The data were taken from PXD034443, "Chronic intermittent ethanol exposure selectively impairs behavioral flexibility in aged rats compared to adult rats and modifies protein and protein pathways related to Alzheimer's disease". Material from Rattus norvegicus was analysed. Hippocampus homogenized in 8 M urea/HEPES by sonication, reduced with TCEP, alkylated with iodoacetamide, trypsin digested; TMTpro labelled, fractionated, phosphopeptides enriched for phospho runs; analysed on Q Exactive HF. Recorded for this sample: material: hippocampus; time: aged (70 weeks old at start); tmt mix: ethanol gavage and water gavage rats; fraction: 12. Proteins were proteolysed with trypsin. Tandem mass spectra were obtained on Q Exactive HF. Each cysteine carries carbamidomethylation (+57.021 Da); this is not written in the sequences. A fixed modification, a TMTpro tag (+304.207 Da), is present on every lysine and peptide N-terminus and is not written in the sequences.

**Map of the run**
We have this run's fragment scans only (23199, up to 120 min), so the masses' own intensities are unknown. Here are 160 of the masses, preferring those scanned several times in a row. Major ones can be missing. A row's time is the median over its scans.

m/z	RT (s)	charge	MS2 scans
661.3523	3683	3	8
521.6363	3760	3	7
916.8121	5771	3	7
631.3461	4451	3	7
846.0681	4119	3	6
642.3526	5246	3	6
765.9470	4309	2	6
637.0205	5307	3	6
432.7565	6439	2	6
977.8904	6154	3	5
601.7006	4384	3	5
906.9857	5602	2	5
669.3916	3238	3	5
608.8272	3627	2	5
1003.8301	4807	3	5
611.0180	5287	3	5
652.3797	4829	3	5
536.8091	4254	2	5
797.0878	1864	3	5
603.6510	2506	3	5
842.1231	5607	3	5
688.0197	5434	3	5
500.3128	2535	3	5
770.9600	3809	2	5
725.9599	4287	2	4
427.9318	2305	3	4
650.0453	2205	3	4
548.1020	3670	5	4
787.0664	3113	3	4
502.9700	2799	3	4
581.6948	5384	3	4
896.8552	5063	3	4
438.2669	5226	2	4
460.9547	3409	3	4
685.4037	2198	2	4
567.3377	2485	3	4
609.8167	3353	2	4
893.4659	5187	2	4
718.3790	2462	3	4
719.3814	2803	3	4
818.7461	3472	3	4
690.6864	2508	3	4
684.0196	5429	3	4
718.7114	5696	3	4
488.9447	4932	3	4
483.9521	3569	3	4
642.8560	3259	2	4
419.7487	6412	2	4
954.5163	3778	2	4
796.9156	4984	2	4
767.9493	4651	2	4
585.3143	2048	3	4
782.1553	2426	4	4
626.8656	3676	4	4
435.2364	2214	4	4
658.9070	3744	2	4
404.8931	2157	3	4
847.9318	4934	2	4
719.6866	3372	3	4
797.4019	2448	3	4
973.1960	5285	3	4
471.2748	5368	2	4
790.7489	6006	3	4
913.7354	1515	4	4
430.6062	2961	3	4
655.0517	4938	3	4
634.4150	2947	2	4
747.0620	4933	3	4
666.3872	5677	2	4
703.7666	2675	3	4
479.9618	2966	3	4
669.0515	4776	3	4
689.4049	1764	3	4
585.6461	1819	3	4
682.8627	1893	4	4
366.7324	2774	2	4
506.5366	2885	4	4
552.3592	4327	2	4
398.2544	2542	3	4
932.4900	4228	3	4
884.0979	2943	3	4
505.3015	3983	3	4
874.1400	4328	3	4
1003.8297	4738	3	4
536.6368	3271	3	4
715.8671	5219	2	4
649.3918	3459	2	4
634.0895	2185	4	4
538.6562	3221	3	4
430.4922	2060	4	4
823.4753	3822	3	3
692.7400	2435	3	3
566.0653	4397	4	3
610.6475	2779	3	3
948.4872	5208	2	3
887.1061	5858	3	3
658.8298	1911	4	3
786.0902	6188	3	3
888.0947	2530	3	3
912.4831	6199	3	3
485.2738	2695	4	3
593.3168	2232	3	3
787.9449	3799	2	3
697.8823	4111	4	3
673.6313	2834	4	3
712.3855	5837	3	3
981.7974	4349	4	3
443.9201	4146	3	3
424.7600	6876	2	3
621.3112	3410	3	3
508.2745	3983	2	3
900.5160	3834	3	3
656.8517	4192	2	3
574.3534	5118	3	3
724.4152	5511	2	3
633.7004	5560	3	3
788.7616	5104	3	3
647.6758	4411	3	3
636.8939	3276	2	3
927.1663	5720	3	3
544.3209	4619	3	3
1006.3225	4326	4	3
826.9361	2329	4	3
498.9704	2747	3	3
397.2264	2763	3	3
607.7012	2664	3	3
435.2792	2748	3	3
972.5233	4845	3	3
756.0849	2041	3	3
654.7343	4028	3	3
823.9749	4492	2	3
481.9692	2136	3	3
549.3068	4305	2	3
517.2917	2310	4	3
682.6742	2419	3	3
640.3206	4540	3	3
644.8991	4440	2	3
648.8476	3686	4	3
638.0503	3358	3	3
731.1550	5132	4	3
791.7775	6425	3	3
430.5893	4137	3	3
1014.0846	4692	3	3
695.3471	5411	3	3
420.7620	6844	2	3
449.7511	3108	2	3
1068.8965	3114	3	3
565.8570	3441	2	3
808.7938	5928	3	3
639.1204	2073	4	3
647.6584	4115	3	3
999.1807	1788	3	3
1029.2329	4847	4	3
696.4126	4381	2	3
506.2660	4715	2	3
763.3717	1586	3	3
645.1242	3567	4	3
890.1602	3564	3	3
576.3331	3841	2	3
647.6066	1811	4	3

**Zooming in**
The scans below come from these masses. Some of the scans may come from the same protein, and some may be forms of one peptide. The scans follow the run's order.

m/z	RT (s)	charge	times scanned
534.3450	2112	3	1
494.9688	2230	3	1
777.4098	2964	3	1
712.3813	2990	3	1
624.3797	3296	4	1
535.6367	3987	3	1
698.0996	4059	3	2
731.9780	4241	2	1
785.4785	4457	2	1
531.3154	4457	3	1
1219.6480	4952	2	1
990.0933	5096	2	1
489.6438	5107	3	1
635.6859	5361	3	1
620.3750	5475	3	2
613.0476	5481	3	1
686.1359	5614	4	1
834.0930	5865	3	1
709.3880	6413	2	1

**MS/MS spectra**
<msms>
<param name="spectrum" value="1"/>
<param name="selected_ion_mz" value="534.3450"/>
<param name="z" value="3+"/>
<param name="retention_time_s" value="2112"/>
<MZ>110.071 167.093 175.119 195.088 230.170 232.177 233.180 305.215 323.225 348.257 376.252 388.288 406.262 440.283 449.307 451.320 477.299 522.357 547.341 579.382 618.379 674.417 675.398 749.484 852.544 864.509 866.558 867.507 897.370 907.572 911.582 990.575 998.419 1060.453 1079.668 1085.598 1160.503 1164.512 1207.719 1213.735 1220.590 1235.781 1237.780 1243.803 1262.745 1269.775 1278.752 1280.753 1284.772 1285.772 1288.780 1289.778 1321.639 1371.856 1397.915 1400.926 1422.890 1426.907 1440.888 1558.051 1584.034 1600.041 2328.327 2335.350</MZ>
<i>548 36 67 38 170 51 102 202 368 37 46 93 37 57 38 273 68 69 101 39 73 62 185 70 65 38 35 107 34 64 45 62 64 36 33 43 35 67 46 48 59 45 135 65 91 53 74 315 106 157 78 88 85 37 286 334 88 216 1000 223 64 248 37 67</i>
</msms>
Leading candidate: unassigned

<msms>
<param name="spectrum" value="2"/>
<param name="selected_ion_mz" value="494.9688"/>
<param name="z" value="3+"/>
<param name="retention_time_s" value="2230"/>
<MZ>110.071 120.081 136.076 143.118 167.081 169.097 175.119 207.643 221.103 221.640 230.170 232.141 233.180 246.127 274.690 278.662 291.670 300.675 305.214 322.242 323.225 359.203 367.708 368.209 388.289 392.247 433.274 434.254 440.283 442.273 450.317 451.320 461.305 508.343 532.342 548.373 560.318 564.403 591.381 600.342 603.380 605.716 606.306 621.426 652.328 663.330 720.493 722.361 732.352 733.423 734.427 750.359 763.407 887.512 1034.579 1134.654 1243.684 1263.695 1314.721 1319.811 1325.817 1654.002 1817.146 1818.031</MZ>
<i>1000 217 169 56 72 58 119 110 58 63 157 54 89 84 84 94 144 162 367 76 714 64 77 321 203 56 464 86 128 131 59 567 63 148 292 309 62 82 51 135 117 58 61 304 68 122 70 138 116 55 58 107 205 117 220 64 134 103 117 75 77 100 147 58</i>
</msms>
Leading candidate: HTGYVGLK
ID confidence: firm
Marked peaks:
mz,ion
110.071,H immonium
136.076,Y immonium
221.640,b1^2+
291.670,b3-H2O^2+
300.675,b3^2+
305.214,intact tag
442.273,b1
451.320,y1
564.403,y2
600.342,b3
621.426,y3
720.493,y4
763.407,b4

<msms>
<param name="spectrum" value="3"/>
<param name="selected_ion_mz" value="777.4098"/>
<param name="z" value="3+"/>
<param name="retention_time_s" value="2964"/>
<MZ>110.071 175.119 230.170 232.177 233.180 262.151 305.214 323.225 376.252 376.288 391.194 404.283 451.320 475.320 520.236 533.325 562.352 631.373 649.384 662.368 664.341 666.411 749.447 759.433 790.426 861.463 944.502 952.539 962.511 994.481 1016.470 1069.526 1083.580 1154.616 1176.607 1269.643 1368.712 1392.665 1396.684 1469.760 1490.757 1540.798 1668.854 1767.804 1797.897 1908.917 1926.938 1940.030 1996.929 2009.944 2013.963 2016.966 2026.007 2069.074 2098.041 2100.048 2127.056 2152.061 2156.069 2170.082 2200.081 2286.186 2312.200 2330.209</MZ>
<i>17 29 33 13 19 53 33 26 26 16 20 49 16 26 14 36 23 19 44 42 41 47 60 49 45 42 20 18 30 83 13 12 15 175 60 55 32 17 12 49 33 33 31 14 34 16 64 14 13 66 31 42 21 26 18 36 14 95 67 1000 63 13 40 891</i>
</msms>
Leading candidate: VEEQATVDAMKEESR
ID confidence: firm
Marked peaks:
mz,ion
175.119,y1
262.151,y2
305.214,intact tag
376.288,a1
391.194,y3
404.283,b1
520.236,y4
533.325,b2
662.368,b3
790.426,b4
861.463,b5
944.502,b6-H2O
952.539,y5
962.511,b6
1083.580,y6
1154.616,y7
1176.607,b8
1269.643,y8
1368.712,y9
1469.760,y10
1540.798,y11
1668.854,y12
1797.897,y13
1908.917,y14-H2O
1926.938,y14
1940.030,b12
2069.074,b13
2330.209,parent

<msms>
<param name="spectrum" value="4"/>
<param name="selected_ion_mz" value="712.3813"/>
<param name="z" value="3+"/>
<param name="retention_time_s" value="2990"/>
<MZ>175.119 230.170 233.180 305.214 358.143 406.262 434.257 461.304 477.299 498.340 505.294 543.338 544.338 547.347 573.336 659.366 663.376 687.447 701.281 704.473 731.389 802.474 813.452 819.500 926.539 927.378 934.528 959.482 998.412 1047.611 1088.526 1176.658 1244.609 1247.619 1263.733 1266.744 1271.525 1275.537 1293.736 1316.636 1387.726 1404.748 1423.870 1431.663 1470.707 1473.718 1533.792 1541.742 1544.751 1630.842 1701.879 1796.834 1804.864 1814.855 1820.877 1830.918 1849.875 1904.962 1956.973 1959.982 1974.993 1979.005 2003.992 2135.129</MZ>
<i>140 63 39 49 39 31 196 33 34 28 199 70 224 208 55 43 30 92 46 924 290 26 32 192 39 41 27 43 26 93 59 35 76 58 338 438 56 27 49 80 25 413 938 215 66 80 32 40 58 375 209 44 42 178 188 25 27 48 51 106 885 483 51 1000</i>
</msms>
Leading candidate: EAPEPMELDDPKR
ID confidence: firm
Marked peaks:
mz,ion
175.119,y1
305.214,intact tag
358.143,int(EPM)
406.262,a1
434.257,b1
477.299,a2
505.294,b2
687.447,y3-NH3
701.281,int(PMELDD)
704.473,y3
731.389,b4
802.474,y4-NH3
819.500,y4
934.528,y5
959.482,b6
1047.611,y6
1088.526,b7
1176.658,y7
1316.636,b9
1387.726,y9-NH3
1404.748,y9
1431.663,b10
1533.792,y10
1630.842,y11
1701.879,y12
2135.129,parent

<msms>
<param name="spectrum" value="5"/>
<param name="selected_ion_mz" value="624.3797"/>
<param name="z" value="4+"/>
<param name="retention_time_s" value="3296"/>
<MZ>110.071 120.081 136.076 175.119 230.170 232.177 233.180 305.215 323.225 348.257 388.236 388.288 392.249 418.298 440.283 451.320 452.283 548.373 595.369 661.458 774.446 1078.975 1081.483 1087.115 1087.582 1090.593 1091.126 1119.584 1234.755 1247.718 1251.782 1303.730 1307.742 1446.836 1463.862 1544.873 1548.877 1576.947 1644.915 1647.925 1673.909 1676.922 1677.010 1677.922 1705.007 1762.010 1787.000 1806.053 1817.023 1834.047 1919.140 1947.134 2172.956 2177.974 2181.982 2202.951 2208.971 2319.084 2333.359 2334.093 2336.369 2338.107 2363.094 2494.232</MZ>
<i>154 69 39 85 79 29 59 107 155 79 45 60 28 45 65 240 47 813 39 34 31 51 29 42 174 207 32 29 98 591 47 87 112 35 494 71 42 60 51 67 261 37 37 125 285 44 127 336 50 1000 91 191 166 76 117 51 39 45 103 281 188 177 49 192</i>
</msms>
Leading candidate: RPNFKPDIQEIPK
ID confidence: firm
Marked peaks:
mz,ion
120.081,F immonium
305.215,intact tag
451.320,y1
548.373,y2
661.458,y3
1234.755,b5-NH3
1251.782,b5
1446.836,b7-NH3
1463.862,b7
1576.947,b8
1677.010,a9
1705.007,b9
1806.053,y10-NH3
1817.023,b10-NH3
1834.047,b10
1919.140,y11-H2O
1947.134,b11

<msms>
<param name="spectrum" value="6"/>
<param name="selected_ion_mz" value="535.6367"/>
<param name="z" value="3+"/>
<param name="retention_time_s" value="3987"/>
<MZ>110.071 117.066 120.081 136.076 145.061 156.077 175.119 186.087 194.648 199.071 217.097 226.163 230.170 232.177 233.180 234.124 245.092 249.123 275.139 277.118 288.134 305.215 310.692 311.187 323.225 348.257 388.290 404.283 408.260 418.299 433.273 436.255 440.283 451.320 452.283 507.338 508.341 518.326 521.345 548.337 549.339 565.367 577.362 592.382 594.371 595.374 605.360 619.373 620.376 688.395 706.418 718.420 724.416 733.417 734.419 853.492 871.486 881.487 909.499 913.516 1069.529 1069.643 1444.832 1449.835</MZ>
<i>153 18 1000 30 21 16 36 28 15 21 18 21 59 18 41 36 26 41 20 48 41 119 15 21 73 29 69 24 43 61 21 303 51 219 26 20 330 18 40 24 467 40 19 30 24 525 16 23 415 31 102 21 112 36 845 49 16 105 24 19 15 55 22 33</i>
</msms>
Leading candidate: MLANFESGK
ID confidence: firm
Marked peaks:
mz,ion
117.066,int(SG-CO)
120.081,F immonium
145.061,int(SG)
186.087,int(AN)
226.163,y1^2+
249.123,int(FE-CO)
277.118,int(FE)
305.215,intact tag
408.260,a1
436.255,b1
451.320,y1
508.341,y2
521.345,a2
549.339,b2
577.362,y3-H2O
592.382,a3
595.374,y3
620.376,b3
724.416,y4
734.419,b4
853.492,a5
871.486,y5
881.487,b5

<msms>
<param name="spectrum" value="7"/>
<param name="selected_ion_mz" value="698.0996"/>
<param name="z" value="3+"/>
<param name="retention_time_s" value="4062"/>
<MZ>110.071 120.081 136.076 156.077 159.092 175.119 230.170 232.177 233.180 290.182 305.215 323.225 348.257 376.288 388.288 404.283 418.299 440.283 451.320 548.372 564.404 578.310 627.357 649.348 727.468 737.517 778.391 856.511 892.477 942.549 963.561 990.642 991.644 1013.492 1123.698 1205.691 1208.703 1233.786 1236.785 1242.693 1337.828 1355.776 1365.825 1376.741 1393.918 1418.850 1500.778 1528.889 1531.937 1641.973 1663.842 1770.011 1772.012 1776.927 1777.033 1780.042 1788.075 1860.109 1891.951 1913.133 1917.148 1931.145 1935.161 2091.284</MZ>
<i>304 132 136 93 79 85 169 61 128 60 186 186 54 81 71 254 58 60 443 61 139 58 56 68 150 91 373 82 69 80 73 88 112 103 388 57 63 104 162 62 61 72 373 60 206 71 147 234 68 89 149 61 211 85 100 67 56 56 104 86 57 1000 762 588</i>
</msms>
Leading candidate: KLGTDLEYLK
ID confidence: firm
Marked peaks:
mz,ion
136.076,Y immonium
305.215,intact tag
451.320,y1
564.404,y2
727.468,y3
737.517,b1
856.511,y4
991.644,b4-NH3
1123.698,b5
1236.785,b6
1242.693,y8
1337.828,a7
1355.776,y9
1365.825,b7
1528.889,b8
1641.973,b9

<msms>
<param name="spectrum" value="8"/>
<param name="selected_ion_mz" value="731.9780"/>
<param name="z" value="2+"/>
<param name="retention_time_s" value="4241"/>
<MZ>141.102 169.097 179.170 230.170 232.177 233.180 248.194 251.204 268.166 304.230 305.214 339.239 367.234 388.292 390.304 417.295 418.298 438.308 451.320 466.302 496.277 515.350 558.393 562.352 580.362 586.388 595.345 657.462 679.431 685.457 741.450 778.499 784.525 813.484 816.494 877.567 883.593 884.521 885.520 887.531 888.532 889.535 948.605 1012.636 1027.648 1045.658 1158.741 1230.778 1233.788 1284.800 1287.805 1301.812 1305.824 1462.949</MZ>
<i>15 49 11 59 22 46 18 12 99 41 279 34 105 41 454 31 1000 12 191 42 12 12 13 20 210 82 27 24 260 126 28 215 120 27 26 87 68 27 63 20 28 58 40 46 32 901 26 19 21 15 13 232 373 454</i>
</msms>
Leading candidate: IPAVVVEK
ID confidence: firm
Marked peaks:
mz,ion
141.102,int(PA-CO)
169.097,int(PA)
268.166,int(PAV)
305.214,intact tag
367.234,int(PAVV)
390.304,a1
418.298,b1
451.320,y1
466.302,int(PAVVV)
515.350,b2
558.393,a3
562.352,y2-H2O
580.362,y2
586.388,b3
595.345,int(PAVVVE)
657.462,a4
679.431,y3
685.457,b4
778.499,y4
784.525,b5
877.567,y5
883.593,b6
948.605,y6
1012.636,b7
1027.648,y7-H2O
1045.658,y7
1462.949,parent

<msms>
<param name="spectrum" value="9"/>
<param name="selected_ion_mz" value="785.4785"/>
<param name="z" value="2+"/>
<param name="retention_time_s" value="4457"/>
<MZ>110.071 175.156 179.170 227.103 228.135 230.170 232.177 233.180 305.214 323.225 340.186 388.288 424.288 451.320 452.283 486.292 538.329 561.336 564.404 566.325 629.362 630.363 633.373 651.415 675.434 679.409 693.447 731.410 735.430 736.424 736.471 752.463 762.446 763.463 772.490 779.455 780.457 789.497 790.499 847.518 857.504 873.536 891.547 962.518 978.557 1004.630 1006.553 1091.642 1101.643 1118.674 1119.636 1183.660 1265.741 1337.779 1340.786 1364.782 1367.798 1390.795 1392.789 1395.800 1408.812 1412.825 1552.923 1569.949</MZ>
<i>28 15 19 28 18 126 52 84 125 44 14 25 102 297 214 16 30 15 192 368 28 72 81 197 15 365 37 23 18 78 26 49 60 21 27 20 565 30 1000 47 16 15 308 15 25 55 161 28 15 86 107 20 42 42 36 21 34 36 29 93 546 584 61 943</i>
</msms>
Leading candidate: FNITPEIK
ID confidence: firm
Marked peaks:
mz,ion
227.103,int(PE)
228.135,int(NI)
305.214,intact tag
340.186,int(PEI)
424.288,a1
451.320,y1
452.283,b1
538.329,a2
564.404,y2
566.325,b2
651.415,a3
675.434,y3-H2O
679.409,b3
693.447,y3
752.463,a4
762.446,b4-H2O
772.490,y4-H2O
780.457,b4
790.499,y4
873.536,y5-H2O
891.547,y5
978.557,a6
1004.630,y6
1006.553,b6
1091.642,a7
1118.674,y7
1119.636,b7
1569.949,parent

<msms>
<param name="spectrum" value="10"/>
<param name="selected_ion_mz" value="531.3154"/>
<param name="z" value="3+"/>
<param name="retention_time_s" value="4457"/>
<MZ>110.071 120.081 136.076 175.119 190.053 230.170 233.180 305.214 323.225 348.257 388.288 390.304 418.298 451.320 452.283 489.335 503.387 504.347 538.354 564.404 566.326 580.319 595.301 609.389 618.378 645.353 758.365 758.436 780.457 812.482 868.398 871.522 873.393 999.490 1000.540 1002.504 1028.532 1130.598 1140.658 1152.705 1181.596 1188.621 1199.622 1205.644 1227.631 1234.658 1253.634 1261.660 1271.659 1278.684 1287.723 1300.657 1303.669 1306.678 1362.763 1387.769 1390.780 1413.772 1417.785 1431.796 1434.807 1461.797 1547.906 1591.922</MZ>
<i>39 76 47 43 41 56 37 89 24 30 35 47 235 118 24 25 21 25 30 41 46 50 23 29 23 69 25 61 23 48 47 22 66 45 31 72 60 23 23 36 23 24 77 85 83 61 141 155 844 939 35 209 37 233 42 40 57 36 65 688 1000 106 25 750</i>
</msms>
Leading candidate: FNITPEIK plus a sodium ion in place of a proton (+21.982 Da), site not determined
ID confidence: tentative
Marked peaks:
mz,ion
120.081,F immonium
305.214,intact tag
451.320,y1
452.283,b1
564.404,y2
566.326,b2
780.457,b4
812.482,y4
1000.540,a6
1028.532,b6
1140.658,y7
1591.922,parent

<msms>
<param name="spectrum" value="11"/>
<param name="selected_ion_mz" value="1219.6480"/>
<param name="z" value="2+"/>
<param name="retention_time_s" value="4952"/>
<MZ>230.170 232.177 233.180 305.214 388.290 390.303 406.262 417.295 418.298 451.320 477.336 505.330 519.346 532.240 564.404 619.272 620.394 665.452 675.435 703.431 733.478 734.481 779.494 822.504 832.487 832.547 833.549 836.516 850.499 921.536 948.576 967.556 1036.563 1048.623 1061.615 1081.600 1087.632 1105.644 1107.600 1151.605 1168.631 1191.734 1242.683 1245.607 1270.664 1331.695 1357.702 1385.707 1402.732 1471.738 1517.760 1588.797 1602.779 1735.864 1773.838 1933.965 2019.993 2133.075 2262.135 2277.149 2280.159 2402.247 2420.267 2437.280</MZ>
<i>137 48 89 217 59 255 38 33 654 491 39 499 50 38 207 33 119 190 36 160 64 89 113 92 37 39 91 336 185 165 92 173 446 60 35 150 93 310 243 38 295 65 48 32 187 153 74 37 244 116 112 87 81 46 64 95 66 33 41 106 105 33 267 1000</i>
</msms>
Leading candidate: ISPTFADAYSNMGNTLK
ID confidence: firm
Marked peaks:
mz,ion
305.214,intact tag
390.303,a1
418.298,b1
451.320,y1
477.336,a2
505.330,b2
532.240,int(PTFAD)
564.404,y2
665.452,y3
675.435,a4
703.431,b4
779.494,y4
822.504,a5
832.487,b5-H2O
836.516,y5
850.499,b5
921.536,b6
967.556,y6
1036.563,b7
1081.600,y7
1107.600,b8
1151.605,y8-NH3
1168.631,y8
1270.664,b9
1331.695,y9
1357.702,b10
1385.707,y10-NH3
1402.732,y10
1471.738,b11
1517.760,y11
1588.797,y12
1602.779,b12
1735.864,y13
1773.838,b14
1933.965,y15

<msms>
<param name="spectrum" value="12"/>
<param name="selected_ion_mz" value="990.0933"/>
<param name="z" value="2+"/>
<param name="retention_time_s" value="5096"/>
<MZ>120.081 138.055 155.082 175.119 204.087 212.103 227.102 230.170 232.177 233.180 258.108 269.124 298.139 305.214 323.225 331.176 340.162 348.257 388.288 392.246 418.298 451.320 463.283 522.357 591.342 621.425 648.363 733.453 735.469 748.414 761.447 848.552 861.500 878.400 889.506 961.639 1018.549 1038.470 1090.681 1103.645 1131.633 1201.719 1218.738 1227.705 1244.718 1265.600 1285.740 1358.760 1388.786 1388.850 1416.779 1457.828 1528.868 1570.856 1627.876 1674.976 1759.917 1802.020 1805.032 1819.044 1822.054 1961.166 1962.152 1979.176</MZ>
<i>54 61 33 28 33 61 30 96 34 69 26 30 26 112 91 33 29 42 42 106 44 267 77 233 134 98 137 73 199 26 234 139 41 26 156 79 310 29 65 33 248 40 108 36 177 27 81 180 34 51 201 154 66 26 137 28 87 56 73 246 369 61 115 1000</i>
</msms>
Leading candidate: SAQGIQELLNVAK
ID confidence: firm
Marked peaks:
mz,ion
258.108,int(QE)
305.214,intact tag
392.246,b1
451.320,y1
463.283,b2
522.357,y2
591.342,b3
621.425,y3
648.363,b4
733.453,a5
735.469,y4
761.447,b5
848.552,y5
889.506,b6
961.639,y6
1018.549,b7
1090.681,y7
1103.645,a8
1131.633,b8
1201.719,y8-NH3
1218.738,y8
1244.718,b9
1358.760,b10
1388.850,y10
1457.828,b11
1528.868,b12
1979.176,parent

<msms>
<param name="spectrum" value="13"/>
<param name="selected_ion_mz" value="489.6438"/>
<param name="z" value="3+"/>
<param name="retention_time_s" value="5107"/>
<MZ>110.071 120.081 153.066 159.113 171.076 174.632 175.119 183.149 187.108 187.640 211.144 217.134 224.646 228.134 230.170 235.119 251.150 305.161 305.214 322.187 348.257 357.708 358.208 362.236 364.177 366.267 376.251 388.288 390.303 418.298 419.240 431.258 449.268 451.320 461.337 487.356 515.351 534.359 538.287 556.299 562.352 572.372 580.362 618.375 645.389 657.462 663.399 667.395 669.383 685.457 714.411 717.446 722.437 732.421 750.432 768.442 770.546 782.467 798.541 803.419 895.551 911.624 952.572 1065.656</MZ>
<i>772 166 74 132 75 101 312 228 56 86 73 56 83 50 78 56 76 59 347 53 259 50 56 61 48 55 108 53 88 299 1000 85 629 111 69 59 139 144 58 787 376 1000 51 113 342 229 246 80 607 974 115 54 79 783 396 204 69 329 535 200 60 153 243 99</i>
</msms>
Leading candidate: PLGLLLHPFR
ID confidence: firm
Marked peaks:
mz,ion
110.071,H immonium
120.081,F immonium
175.119,y1
235.119,int(HP)
251.150,int(LH)
305.161,y2-NH3
305.214,intact tag
322.187,y2
419.240,y3
487.356,a2
515.351,b2
538.287,y4-H2O
556.299,y4
572.372,b3
657.462,a4
669.383,y5
685.457,b4
770.546,a5
782.467,y6
798.541,b5
895.551,y7
911.624,b6
952.572,y8
1065.656,y9

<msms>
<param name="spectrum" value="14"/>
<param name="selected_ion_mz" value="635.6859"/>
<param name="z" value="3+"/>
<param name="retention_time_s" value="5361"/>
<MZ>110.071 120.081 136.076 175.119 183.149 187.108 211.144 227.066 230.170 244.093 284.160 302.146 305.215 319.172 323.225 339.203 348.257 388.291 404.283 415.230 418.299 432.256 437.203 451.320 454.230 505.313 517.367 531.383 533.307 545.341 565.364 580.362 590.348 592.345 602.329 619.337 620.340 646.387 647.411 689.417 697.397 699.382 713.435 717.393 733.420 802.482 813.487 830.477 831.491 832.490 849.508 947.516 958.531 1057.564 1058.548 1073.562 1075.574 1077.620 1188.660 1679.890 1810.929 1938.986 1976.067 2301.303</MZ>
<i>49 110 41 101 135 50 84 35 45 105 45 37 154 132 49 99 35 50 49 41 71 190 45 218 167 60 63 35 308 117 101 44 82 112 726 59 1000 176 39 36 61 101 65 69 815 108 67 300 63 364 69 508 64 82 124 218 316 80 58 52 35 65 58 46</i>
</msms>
Leading candidate: PMSPLQDVSTIIGSR
ID confidence: firm
Marked peaks:
mz,ion
175.119,y1
183.149,int(PL-CO)
187.108,int(VS)
211.144,int(PL)
244.093,int(QD)
302.146,y3-NH3
305.215,intact tag
319.172,y3
339.203,int(PLQ)
415.230,y4-NH3
432.256,y4
454.230,int(PLQD)
505.313,a2
533.307,b2
545.341,y5
592.345,a3
602.329,b3-H2O
620.340,b3
646.387,y6
699.382,b4-H2O
717.393,b4
733.420,y7
802.482,a5
830.477,b5
832.490,y8
947.516,y9
958.531,b6
1057.564,y10-H2O
1058.548,y10-NH3
1073.562,b7
1075.574,y10
1188.660,y11

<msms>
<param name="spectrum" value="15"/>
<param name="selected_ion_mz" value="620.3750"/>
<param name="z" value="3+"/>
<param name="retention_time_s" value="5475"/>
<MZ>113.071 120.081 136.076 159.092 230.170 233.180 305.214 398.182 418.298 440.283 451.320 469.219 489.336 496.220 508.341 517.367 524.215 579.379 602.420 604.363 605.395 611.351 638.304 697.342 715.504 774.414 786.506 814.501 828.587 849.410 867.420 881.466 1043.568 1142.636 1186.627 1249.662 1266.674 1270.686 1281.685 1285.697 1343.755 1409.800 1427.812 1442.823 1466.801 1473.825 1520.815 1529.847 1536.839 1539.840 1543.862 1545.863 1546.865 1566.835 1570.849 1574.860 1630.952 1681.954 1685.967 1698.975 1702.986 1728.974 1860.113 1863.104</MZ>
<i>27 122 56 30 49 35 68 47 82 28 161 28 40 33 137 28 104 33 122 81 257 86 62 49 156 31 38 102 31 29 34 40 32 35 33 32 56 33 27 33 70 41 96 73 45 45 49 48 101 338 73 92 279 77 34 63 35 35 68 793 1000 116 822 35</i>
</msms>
Leading candidate: LVSIVAEQLEK with a sodium ion in place of a proton (+21.982 Da); the site is not settled
ID confidence: tentative
Marked peaks:
mz,ion
305.214,intact tag
418.298,b1
451.320,y1
517.367,b2
1043.568,y6
1142.636,y7

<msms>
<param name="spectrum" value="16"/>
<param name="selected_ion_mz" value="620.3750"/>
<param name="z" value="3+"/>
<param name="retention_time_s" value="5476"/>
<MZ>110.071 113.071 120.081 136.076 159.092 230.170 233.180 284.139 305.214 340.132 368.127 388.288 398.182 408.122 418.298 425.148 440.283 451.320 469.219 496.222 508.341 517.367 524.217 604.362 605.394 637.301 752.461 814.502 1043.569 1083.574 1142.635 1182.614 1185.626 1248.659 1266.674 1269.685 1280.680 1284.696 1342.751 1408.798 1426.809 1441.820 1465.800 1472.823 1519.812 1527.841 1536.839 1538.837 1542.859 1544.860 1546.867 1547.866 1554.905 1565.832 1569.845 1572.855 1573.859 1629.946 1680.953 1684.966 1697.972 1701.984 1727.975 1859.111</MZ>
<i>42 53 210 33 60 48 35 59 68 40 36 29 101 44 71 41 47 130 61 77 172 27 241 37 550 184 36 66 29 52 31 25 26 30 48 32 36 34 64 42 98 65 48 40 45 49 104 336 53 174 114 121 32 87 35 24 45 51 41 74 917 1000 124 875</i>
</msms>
Leading candidate: LVSIVAEQLEK with a sodium ion in place of a proton (+21.982 Da) (unlocalised)
ID confidence: speculative
Marked peaks:
mz,ion
305.214,intact tag
418.298,b1
451.320,y1
517.367,b2
1043.569,y6
1142.635,y7
1342.751,y9
1408.798,b10
1441.820,y10
1859.111,parent

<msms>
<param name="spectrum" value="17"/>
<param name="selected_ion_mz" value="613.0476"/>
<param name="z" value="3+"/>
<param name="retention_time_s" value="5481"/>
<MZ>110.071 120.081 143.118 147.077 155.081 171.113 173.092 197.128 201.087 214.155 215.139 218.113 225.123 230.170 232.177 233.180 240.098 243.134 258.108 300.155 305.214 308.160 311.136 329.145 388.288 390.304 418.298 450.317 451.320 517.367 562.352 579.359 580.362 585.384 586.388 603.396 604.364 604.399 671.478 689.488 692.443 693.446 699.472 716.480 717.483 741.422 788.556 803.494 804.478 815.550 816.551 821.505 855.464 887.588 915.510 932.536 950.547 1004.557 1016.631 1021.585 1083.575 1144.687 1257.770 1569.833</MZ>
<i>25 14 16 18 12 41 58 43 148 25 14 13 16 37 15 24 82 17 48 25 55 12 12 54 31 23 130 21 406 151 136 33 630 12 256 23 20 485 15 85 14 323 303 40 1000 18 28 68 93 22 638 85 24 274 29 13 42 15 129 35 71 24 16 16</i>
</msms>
Leading candidate: LVSIVAEQLEK
ID confidence: firm
Marked peaks:
mz,ion
143.118,int(VA-CO)
171.113,int(VA)
173.092,int(AE-CO)
201.087,int(AE)
215.139,int(LE-CO)
225.123,int(LE-H2O)
240.098,int(EQ-H2O)
243.134,int(LE)
258.108,int(EQ)
300.155,int(VAE)
305.214,intact tag
311.136,int(AEQ-H2O)
329.145,int(AEQ)
390.304,a1
418.298,b1
451.320,y1
517.367,b2
562.352,y2-H2O
580.362,y2
586.388,b3-H2O
604.399,b3
689.488,a4
693.446,y3
699.472,b4-H2O
717.483,b4
788.556,a5
803.494,y4-H2O
804.478,y4-NH3
816.551,b5
821.505,y4
887.588,b6
932.536,y5-H2O
950.547,y5
1004.557,y6-NH3
1016.631,b7
1021.585,y6
1144.687,b8
1257.770,b9

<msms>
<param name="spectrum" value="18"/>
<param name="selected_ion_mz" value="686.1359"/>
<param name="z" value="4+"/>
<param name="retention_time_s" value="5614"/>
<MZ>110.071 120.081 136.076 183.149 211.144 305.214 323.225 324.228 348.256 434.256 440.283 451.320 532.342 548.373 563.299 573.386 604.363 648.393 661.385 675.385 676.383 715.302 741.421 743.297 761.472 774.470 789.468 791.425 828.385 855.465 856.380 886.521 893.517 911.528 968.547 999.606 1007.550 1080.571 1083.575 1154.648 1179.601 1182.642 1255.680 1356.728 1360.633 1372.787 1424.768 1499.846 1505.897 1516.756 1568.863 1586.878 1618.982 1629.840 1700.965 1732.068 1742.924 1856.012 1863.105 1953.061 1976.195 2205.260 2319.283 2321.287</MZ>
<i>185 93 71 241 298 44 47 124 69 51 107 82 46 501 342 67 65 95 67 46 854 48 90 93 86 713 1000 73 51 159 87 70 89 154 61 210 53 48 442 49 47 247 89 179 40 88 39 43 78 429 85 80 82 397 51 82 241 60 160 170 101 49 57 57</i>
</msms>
Leading candidate: EELIPLILCTACLHPEPK
ID confidence: firm
Marked peaks:
mz,ion
110.071,H immonium
183.149,int(IP-CO)
211.144,int(IP)
305.214,intact tag
324.228,int(LIP)
434.256,b1
451.320,y1
548.373,y2
563.299,b2
648.393,a3
676.383,b3
761.472,a4
774.470,y4
789.468,b4
886.521,b5
893.517,y5-H2O
911.528,y5
999.606,b6
1154.648,y17^2+
1255.680,y8
1356.728,y9
1516.756,y10
1629.840,y11
1742.924,y12
1856.012,y13
1953.061,y14

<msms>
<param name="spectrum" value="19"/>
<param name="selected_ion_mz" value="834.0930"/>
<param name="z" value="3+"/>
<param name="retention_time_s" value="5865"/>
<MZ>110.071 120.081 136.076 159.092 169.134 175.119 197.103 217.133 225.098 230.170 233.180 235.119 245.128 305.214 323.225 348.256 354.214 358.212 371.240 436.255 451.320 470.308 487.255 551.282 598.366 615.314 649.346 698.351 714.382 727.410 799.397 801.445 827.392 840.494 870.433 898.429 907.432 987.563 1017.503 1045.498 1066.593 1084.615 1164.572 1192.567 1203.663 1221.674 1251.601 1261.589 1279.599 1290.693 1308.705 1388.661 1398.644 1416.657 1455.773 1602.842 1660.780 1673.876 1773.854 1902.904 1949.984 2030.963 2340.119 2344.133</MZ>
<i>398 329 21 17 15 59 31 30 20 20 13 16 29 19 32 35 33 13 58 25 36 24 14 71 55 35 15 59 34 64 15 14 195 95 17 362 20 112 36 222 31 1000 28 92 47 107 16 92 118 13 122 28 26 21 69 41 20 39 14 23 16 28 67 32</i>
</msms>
Leading candidate: MDFEAFFSHPFLEQVPVR
ID confidence: firm
Marked peaks:
mz,ion
110.071,H immonium
120.081,F immonium
175.119,y1
197.103,int(SH-CO)
217.133,int(PF-CO)
225.098,int(SH)
235.119,int(HP)
245.128,int(PF)
305.214,intact tag
354.214,y3-NH3
358.212,int(PFL)
371.240,y3
436.255,b1
470.308,y4
487.255,int(PFLE)
551.282,b2
598.366,y5
615.314,int(PFLEQ)
698.351,b3
714.382,int(PFLEQV)
727.410,y6
799.397,a4
827.392,b4
840.494,y7
870.433,a5
898.429,b5
987.563,y8
1017.503,a6
1045.498,b6
1084.615,y9
1164.572,a7
1192.567,b7
1203.663,y10-H2O
1221.674,y10
1251.601,a8
1261.589,b8-H2O
1279.599,b8
1290.693,y11-H2O
1308.705,y11
1388.661,a9
1398.644,b9-H2O
1416.657,b9
1455.773,y12
1602.842,y13
1660.780,b11
1673.876,y14
1773.854,b12
1902.904,b13
1949.984,y16
2030.963,b14

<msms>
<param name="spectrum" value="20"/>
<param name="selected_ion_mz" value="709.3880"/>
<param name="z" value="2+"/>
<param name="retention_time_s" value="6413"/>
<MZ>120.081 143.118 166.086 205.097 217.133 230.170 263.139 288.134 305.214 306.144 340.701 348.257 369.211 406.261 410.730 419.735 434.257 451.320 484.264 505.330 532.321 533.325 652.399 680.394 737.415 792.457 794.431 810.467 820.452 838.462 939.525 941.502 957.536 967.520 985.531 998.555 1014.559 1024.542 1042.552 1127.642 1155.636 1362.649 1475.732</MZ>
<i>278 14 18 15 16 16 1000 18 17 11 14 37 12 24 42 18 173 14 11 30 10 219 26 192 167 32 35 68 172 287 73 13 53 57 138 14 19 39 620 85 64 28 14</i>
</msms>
Leading candidate: EVFGTFGIPF
ID confidence: firm
Marked peaks:
mz,ion
120.081,F immonium
166.086,y1
205.097,int(FG)
263.139,y2
288.134,int(FGT-H2O)
305.214,intact tag
306.144,int(FGT)
406.261,a1
434.257,b1
505.330,a2
533.325,b2
652.399,a3
680.394,b3
737.415,b4
810.467,a5
820.452,b5-H2O
838.462,b5
957.536,a6
967.520,b6-H2O
985.531,b6
1014.559,a7
1024.542,b7-H2O
1042.552,b7
1127.642,a8
1155.636,b8

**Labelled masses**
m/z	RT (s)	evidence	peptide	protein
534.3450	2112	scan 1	unknown	-
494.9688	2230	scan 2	HTGYVGLK	Usp7
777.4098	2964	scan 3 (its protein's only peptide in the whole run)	VEEQATVDAMKEESR	Trim35 (rests on one peptide)
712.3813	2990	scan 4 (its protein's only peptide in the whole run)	EAPEPMELDDPKR	Stat1 (rests on one peptide)
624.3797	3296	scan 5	RPNFKPDIQEIPK	Wapl
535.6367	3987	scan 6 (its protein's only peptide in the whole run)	MLANFESGK	Ddx23 (rests on one peptide)
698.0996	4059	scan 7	KLGTDLEYLK	Ogt
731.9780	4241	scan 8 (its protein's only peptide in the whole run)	IPAVVVEK	Dync1li1 (rests on one peptide)
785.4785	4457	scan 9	FNITPEIK	Crat
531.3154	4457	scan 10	FNITPEIK plus a sodium ion in place of a proton (+21.982 Da), site not determined (only a guess)	Crat, if the peptide is right
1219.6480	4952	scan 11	ISPTFADAYSNMGNTLK	Ogt
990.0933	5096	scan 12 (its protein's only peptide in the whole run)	SAQGIQELLNVAK	Entpd6 (rests on one peptide)
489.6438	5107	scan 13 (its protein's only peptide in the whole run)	PLGLLLHPFR	Sec24b (rests on one peptide)
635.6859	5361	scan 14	PMSPLQDVSTIIGSR	Relch
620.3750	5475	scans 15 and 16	LVSIVAEQLEK with a sodium ion in place of a proton (+21.982 Da); the site is not settled (only a guess)	Ogt, if the peptide is right
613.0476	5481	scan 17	LVSIVAEQLEK	Ogt
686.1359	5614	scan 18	EELIPLILCTACLHPEPK	Relch
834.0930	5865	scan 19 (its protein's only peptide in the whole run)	MDFEAFFSHPFLEQVPVR	Ulk2 (rests on one peptide)
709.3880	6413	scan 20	EVFGTFGIPF	Usp7

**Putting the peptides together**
- Scans 2 and 20: 2 peptides of Ubiquitin carboxyl-terminal hydrolase 7 (Usp7, Q4VSI4). These scans cover residues 211-218 and 999-1008 of its 1103 residues.
- Scans 7, 11 and 17: 3 peptides of UDP-N-acetylglucosamine--peptide N-acetylglucosaminyltransferase 110 kDa subunit (Ogt, P56558). These scans cover residues 380-396, 479-489 and 972-981 of its 1036 residues. Scans 15 and 16 may belong here too.
- Scans 14 and 18: 2 peptides of RAB11-binding protein RELCH (Relch, A0A8I6AUX6). These scans cover residues 542-559 and 792-806 of its 1214 residues.